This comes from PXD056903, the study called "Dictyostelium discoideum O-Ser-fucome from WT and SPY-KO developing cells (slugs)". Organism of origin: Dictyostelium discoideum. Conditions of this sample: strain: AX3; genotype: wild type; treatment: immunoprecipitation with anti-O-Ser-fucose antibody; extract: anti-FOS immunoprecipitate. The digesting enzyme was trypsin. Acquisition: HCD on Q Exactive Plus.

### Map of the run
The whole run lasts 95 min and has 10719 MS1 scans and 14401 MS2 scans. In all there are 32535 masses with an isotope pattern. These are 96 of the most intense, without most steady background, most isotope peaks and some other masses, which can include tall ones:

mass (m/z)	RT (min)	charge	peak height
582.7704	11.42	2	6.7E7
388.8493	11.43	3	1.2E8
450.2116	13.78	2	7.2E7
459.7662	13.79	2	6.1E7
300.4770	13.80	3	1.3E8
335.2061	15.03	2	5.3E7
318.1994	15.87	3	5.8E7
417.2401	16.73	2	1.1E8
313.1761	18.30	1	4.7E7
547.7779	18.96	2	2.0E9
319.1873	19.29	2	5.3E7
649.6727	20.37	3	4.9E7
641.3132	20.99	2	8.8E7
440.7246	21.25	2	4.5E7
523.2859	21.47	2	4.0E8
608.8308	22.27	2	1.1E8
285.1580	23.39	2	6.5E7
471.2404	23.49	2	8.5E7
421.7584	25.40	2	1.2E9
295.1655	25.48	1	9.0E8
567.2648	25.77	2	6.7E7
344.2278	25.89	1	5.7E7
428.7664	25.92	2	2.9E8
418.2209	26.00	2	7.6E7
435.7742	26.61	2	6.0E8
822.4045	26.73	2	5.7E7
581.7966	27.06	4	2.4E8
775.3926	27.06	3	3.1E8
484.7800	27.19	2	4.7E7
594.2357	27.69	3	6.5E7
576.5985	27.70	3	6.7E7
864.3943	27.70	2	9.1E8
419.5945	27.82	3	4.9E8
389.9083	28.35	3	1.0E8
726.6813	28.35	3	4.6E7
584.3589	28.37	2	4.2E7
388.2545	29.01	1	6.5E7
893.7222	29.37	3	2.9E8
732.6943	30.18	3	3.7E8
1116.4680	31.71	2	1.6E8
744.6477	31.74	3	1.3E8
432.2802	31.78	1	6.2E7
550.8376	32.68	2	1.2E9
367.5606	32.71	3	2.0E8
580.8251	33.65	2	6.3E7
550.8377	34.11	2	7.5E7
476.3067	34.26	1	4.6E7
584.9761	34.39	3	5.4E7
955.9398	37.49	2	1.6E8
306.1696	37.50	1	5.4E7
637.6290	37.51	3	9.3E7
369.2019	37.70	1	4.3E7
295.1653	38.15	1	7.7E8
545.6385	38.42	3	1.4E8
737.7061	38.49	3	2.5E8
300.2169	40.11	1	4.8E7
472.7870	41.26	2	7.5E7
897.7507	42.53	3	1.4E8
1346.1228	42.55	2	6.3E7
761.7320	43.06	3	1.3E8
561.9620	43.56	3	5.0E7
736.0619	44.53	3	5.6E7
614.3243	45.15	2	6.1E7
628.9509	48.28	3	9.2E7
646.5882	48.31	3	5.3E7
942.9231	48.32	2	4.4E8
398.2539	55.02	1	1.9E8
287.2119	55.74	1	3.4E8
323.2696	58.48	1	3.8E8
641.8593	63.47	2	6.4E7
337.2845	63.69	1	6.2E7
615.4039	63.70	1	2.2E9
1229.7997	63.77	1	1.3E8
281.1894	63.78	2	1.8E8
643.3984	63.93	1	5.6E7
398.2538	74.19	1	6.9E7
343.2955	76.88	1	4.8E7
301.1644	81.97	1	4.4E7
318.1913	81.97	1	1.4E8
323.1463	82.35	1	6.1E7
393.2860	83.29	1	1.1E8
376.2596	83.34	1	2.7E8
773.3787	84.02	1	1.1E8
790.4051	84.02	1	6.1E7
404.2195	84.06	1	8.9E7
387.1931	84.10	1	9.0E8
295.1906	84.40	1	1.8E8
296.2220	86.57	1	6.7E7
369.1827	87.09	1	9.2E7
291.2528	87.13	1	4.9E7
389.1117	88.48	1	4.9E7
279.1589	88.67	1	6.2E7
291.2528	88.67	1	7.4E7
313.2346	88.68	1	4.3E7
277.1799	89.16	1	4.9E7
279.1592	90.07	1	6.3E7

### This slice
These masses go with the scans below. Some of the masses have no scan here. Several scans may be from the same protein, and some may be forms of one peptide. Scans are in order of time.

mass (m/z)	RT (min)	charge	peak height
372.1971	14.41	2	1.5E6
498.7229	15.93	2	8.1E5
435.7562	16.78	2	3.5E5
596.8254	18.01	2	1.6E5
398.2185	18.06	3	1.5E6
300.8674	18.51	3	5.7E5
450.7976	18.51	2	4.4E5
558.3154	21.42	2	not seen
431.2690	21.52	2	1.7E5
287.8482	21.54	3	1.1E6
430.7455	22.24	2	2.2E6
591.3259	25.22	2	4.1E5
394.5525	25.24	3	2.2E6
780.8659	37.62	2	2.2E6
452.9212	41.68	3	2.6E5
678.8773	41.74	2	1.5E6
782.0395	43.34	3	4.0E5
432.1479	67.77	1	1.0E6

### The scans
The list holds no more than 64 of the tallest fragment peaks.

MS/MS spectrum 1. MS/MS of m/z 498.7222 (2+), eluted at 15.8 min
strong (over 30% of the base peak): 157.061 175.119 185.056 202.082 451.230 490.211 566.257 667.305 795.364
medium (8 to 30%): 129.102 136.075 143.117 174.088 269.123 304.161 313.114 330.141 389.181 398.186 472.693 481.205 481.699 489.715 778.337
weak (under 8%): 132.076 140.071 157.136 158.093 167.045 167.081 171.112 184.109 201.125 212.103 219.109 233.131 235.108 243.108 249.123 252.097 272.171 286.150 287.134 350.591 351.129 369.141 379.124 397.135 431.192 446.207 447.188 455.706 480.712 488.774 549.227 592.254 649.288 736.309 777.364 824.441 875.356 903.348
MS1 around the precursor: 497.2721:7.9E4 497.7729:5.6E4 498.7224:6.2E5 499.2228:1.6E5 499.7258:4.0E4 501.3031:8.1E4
Candidate: SNQTDFER
ID confidence: very high, 99%
Could also be: none close
Protein: Large ribosomal subunit protein eL14 (rpl14, Q54Z09)
Peak labels:
y1-NH3: 158.093
a2: 174.088
y1: 175.119
b2-NH3: 185.056
b2: 202.082
int(NQ): 243.108
y2-H2O: 286.150
y2-NH3: 287.134
y2: 304.161
b3-NH3: 313.114
b3: 330.141
y6-H2O++: 389.181
y6++: 398.186
b4: 431.192
y3: 451.230
parent-H2O++: 489.715
parent-NH3++: 490.211
y4-NH3: 549.227
y4: 566.257
y5: 667.305
y6-NH3: 778.337
y6: 795.364

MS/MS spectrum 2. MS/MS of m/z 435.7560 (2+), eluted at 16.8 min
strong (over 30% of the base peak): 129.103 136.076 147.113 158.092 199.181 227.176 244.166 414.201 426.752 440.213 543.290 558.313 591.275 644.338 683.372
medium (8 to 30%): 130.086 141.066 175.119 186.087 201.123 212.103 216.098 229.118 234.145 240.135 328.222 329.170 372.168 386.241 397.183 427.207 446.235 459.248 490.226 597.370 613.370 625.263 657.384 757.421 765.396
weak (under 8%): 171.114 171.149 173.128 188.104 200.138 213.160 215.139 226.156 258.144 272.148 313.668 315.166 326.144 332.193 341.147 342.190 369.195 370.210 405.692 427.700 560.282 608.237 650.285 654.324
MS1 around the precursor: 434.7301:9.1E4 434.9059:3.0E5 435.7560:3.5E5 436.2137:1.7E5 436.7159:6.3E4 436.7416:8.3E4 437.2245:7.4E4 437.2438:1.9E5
Candidate: ILTPNNAK
ID confidence: very high, 99%
Could also be: none close
Protein: Mss4-like family protein (rabif, B0G120)
Peak labels:
y1-H2O: 129.103
y1-NH3: 130.086
y1: 147.113
a2: 199.181
y2-H2O: 200.138
y2-NH3: 201.123
b2: 227.176
y5++: 272.148
y6-H2O++: 313.668
y3-NH3: 315.166
int(PNN): 326.144
b3: 328.222
y3: 332.193
y7-H2O++: 370.210
int(PNNA): 397.183
parent-H2O++: 426.752
y4: 446.235
y5: 543.290
y6: 644.338
y7: 757.421
Probably co-isolated: KSVAIGGVTNNDK (3+), giving b4 386.241, y4 490.226, y5 591.275, b7 613.370

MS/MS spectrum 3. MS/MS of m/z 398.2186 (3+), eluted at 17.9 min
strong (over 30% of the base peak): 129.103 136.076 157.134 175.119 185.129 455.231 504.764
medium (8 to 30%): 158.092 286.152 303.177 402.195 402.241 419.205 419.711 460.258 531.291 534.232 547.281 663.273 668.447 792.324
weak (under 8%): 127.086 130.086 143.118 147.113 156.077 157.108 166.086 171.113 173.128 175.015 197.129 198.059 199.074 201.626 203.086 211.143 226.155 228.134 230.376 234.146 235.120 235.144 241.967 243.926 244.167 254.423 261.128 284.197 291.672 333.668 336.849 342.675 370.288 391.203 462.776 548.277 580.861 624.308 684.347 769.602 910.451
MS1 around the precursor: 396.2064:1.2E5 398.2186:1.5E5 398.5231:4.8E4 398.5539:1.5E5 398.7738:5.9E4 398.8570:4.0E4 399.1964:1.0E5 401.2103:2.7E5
Candidate: ALVAGPHSGVER
ID confidence: very high, 99%
Could also be: none close
Protein: Large ribosomal subunit protein eL14 (rpl14, Q54Z09)
Peak labels:
int(VA-CO): 143.118
y1-H2O: 157.108
a2: 157.134
y1-NH3: 158.092
int(VA): 171.113
y1: 175.119
b2: 185.129
int(VAG): 228.134
int(PH): 235.120
b3: 284.197
y2-H2O: 286.152
y6-H2O++: 333.668
y6++: 342.675
y7++: 391.203
y8++: 419.711
y9++: 455.231
y10++: 504.764
y5: 547.281
y6: 684.347
Probably co-isolated: RFDDEEVQR (3+), giving y2 303.177, b3 419.205, y4 531.291, b4 534.232, b5 663.273

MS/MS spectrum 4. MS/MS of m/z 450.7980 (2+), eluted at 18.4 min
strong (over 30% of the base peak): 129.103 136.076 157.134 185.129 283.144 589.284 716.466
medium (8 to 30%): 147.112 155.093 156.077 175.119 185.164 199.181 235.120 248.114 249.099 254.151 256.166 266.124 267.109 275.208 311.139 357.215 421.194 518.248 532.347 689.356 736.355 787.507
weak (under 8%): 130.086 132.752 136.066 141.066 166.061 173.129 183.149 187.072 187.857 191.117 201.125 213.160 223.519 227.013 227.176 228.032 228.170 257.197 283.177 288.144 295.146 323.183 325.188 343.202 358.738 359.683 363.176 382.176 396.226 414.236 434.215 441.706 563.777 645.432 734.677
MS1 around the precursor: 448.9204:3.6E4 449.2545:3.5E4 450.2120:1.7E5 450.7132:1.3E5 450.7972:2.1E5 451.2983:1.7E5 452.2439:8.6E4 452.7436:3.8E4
Candidate: IAALSAVKK
ID confidence: very high, 98%
Could also be: none close
Protein: Large ribosomal subunit protein eL14 (rpl14, Q54Z09)
Peak labels:
y1-H2O: 129.103
y1-NH3: 130.086
y1: 147.112
a2: 157.134
b2: 185.129
a3: 228.170
b3: 256.166
y2-H2O: 257.197
y2: 275.208
y7++: 358.738
y5: 532.347
y6: 645.432
y7: 716.466
y8: 787.507

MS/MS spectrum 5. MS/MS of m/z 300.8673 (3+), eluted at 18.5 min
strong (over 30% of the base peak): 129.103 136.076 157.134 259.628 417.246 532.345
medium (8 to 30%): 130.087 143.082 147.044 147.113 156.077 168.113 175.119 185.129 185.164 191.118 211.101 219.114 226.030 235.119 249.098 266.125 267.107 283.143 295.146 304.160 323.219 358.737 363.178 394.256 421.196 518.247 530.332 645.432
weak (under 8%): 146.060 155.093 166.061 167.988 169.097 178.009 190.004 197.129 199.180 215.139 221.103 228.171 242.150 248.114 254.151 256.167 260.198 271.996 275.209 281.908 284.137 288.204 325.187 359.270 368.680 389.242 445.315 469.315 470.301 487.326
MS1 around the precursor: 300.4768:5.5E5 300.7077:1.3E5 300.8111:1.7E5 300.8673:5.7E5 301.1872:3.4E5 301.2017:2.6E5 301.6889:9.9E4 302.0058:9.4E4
Same neutral mass as scan 4, in a different charge state and at about the same time. Recurring here: that scan's b2, b3, y1, y2, y5, y6 and y7++.
Candidate: IAALSAVKK
ID confidence: very high, 99%
Could also be: none close
Protein: Large ribosomal subunit protein eL14 (rpl14, Q54Z09)
Peak labels:
y1-H2O: 129.103
y1-NH3: 130.087
y1: 147.113
a2: 157.134
b2: 185.129
a3: 228.171
b3: 256.167
y2: 275.209
y6++: 323.219
y7++: 358.737
y8++: 394.256
y4: 445.315
y5: 532.345
y6: 645.432

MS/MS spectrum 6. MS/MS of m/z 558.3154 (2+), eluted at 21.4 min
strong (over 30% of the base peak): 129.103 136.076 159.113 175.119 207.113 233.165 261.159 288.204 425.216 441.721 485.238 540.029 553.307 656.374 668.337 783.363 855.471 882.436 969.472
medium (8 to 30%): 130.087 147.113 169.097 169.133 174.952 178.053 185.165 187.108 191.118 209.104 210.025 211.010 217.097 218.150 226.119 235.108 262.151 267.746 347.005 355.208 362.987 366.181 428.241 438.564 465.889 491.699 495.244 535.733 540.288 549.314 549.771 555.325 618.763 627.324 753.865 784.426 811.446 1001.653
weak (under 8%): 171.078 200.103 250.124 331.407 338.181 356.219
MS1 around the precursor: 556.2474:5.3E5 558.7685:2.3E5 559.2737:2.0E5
Candidate: LFAQTSIHAK
ID confidence: high, 95%
Could also be: none close
Protein: Large ribosomal subunit protein eL20 (rpl18a, Q54MK8)
Peak labels:
y1-H2O: 129.103
y1-NH3: 130.087
y1: 147.113
y2: 218.150
a2: 233.165
b2: 261.159
y3-NH3: 338.181
y3: 355.208
y8++: 428.241
parent-H2O++: 549.314
y5: 555.325
y6: 656.374
y7: 784.426
y8: 855.471

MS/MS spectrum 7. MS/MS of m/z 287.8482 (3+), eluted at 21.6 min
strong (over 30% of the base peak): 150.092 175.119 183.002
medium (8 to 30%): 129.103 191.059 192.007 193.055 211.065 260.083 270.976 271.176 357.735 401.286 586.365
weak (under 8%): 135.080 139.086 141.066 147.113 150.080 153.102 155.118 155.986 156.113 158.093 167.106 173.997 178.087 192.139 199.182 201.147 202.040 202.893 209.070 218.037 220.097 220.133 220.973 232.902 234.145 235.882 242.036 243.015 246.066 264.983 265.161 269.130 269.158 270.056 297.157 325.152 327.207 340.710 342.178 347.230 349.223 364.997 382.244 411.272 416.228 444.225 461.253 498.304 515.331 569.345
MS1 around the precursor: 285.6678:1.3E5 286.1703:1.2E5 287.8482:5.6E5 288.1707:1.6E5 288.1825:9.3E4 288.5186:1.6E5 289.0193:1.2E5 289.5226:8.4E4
Candidate: FKANLIR
ID confidence: high, 90%
Could also be: none close
Protein: Large ribosomal subunit protein eL14 (rpl14, Q54Z09)
Peak labels:
y1-NH3: 158.093
y1: 175.119
y3++: 201.147
y2-NH3: 271.176
y6-NH3++: 349.223
y6++: 357.735
y3: 401.286
b4-NH3: 444.225
b4: 461.253
y4-NH3: 498.304
y4: 515.331
y5-NH3: 569.345
y5: 586.365

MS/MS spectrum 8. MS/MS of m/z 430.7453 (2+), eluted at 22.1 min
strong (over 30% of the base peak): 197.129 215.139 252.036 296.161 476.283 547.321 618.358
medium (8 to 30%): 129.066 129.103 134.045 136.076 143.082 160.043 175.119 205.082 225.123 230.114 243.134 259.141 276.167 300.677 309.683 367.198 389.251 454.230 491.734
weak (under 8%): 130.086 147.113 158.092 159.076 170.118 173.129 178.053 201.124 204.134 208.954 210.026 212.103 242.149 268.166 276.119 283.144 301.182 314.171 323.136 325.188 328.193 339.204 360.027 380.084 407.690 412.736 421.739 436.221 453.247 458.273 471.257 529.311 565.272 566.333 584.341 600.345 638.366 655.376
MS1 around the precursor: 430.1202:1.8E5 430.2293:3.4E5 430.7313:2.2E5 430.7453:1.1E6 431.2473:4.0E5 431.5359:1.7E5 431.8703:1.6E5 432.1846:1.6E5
Candidate: EIAASLTR
ID confidence: very high, 99%
Could also be: none close
Protein: Large ribosomal subunit protein eL20 (rpl18a, Q54MK8)
Peak labels:
int(AA): 143.082
y1-NH3: 158.092
int(AS): 159.076
int(SL-CO): 173.129
y1: 175.119
int(SL): 201.124
int(AAS-H2O): 212.103
a2: 215.139
b2-H2O: 225.123
int(AAS): 230.114
b2: 243.134
y2-NH3: 259.141
y2: 276.167
b3-H2O: 296.161
y6-H2O++: 300.677
y6++: 309.683
b3: 314.171
b4-H2O: 367.198
y3: 389.251
parent-H2O++: 421.739
b5-H2O: 454.230
y4-H2O: 458.273
y4: 476.283
y5-H2O: 529.311
y5: 547.321
y6-H2O: 600.345
y6: 618.358

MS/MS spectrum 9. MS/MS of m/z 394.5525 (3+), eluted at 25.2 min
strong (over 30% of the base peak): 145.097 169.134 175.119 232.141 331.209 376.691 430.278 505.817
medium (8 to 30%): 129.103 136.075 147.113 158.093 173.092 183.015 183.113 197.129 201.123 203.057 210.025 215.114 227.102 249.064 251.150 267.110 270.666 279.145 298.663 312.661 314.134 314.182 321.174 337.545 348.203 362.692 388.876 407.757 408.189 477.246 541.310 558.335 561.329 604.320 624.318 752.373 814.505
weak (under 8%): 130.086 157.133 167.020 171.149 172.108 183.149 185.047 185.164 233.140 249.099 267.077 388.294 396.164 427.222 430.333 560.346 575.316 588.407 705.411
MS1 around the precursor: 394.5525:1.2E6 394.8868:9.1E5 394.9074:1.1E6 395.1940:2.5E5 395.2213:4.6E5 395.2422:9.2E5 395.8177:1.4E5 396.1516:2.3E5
Candidate: PIHEFQVVGR
ID confidence: very high, 99%
Could also be: none close
Protein: Large ribosomal subunit protein eL20 (rpl18a, Q54MK8)
Peak labels:
y1-NH3: 158.093
y1: 175.119
a2: 183.149
y2-NH3: 215.114
y2: 232.141
int(HE-H2O): 249.099
int(IH): 251.150
int(HE): 267.110
b5++: 312.661
y3-NH3: 314.182
y3: 331.209
b3: 348.203
b6++: 376.691
parent-NH3+++: 388.876
y4: 430.278
b4: 477.246
y5-NH3: 541.310
y5: 558.335
b5: 624.318
y6: 705.411
b6: 752.373

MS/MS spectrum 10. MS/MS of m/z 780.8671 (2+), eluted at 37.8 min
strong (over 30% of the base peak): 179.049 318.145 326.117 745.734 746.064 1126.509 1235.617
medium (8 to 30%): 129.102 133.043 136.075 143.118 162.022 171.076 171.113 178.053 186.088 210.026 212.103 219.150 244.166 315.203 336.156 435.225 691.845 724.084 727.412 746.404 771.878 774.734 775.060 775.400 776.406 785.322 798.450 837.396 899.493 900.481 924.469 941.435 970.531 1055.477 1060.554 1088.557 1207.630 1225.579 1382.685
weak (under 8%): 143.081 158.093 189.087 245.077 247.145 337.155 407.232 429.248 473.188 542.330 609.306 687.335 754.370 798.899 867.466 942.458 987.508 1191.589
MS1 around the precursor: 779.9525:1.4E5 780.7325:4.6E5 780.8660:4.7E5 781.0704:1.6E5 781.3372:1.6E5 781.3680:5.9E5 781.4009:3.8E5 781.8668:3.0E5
Candidate: STFVANRPNTFFC[Carbamidomethyl]
ID confidence: very high, 99%
Could also be: none close
Protein: Large ribosomal subunit protein eL20 (rpl18a, Q54MK8)
Peak labels:
C(cam) immonium: 133.043
int(AN-CO): 158.093
b2-H2O: 171.076
y1: 179.049
int(AN): 186.088
b2: 189.087
int(PN): 212.103
int(FV-CO): 219.150
int(FV): 247.145
b3-H2O: 318.145
y2: 326.117
b3: 336.156
a4: 407.232
b4: 435.225
y3: 473.188
b11-H2O++: 609.306
b12++: 691.845
b7: 776.406
y6: 785.322
y7: 941.435
b9: 987.508
y8: 1055.477
a10: 1060.554
b10: 1088.557
y9: 1126.509
a11: 1207.630
y10: 1225.579
b11: 1235.617
b12: 1382.685
Probably co-isolated: GLDEKPNIGLDSMATANALNAPK (3+), giving b2 171.113, y2 244.166, y3 315.203, y4 429.248, y5 542.330, y7 727.412, b7 754.370, y8 798.450, y9 899.493, y10 970.531

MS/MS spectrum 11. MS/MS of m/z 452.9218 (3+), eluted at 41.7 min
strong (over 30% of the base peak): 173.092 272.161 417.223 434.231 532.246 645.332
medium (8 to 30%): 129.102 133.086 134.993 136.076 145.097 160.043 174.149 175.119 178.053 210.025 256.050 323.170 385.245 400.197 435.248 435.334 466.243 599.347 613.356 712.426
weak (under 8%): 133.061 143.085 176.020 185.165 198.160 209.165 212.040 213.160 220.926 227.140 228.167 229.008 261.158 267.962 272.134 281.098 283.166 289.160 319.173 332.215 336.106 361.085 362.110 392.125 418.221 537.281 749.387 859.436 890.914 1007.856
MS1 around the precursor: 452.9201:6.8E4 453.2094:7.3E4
Candidate: TAVIIDVLDQNR
ID confidence: very high, 99%
Could also be: none close
Protein: Large ribosomal subunit protein eL14 (rpl14, Q54Z09)
Peak labels:
a2: 145.097
b2: 173.092
y1: 175.119
int(VI-CO): 185.165
int(VI): 213.160
y2-NH3: 272.134
b3: 272.161
y2: 289.160
y5++: 323.170
b4: 385.245
y3-NH3: 400.197
y3: 417.223
y4: 532.246
b6: 613.356
y5: 645.332
b7: 712.426
y7: 859.436

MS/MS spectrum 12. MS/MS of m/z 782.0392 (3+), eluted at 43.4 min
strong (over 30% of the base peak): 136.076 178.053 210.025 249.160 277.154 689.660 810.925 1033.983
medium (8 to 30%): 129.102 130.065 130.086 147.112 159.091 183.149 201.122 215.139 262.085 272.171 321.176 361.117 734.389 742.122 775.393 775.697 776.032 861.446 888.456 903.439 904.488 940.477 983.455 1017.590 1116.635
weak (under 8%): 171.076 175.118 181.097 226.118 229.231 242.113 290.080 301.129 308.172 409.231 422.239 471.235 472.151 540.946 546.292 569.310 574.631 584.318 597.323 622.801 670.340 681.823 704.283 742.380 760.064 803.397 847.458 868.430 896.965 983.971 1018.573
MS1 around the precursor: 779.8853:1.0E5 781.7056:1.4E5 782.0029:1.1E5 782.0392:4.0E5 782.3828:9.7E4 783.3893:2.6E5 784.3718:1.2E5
Candidate: YLTC[Carbamidomethyl]AEC[Carbamidomethyl]EAEVIGIHYISSK as its M+1 isotope
ID confidence: very high, 99%
Could also be: none close
Protein: Mss4-like family protein (rabif, B0G120)
Peak labels:
y1-H2O: 129.102
y1-NH3: 130.086
Y immonium: 136.076
y1: 147.112
int(IS): 201.122
int(LT): 215.139
a2: 249.160
int(TC[Carbamidomethyl]): 262.085
b2: 277.154
int(EC[Carbamidomethyl]): 290.080
int(HY): 301.129
int(GIH): 308.172
y3: 321.176
int(C[Carbamidomethyl]AE): 361.117
int(GIHY): 471.235
y5: 597.323
y6: 734.389
parent-H2O+++: 775.697
parent-NH3+++: 776.032
y14++: 803.397
y7: 847.458
y16++: 903.439
y8: 904.488
y17++: 983.455
y18++: 1033.983
y10: 1116.635

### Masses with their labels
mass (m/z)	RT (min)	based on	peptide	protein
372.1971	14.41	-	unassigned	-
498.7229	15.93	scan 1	SNQTDFER	rpl14
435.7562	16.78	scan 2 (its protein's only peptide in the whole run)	ILTPNNAK	rabif (rests on one peptide)
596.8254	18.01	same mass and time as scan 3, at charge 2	ALVAGPHSGVER	rpl14
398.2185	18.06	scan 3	ALVAGPHSGVER	rpl14
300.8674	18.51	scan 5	IAALSAVKK	rpl14
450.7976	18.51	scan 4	IAALSAVKK	rpl14
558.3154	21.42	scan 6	LFAQTSIHAK	rpl18a
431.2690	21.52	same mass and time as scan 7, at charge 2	FKANLIR	rpl14
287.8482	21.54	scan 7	FKANLIR	rpl14
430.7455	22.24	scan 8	EIAASLTR	rpl18a
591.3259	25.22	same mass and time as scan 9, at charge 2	PIHEFQVVGR	rpl18a
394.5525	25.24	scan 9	PIHEFQVVGR	rpl18a
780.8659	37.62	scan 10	STFVANRPNTFFC[Carbamidomethyl]	rpl18a
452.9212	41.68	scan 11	TAVIIDVLDQNR	rpl14
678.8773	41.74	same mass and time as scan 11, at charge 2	TAVIIDVLDQNR	rpl14
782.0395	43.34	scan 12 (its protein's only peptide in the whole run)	YLTC[Carbamidomethyl]AEC[Carbamidomethyl]EAEVIGIHYISSK as its M+1 isotope	rabif (rests on one peptide)
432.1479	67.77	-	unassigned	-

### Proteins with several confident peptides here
- Scans 1, 3, 4, 5, 7 and 11: 5 peptides of Large ribosomal subunit protein eL14 (rpl14, Q54Z09). These scans cover residues 26-49, 88-96 and 104-118 of its 157 residues.
- Scans 2 and 12: 2 peptides of Mss4-like family protein (rabif, B0G120). These scans cover residues 78-85 and 132-151 of its 163 residues.
- Scans 6, 8, 9 and 10: 4 peptides of Large ribosomal subunit protein eL20 (rpl18a, Q54MK8). These scans cover residues 2-11, 28-37, 127-134 and 159-171 of its 171 residues.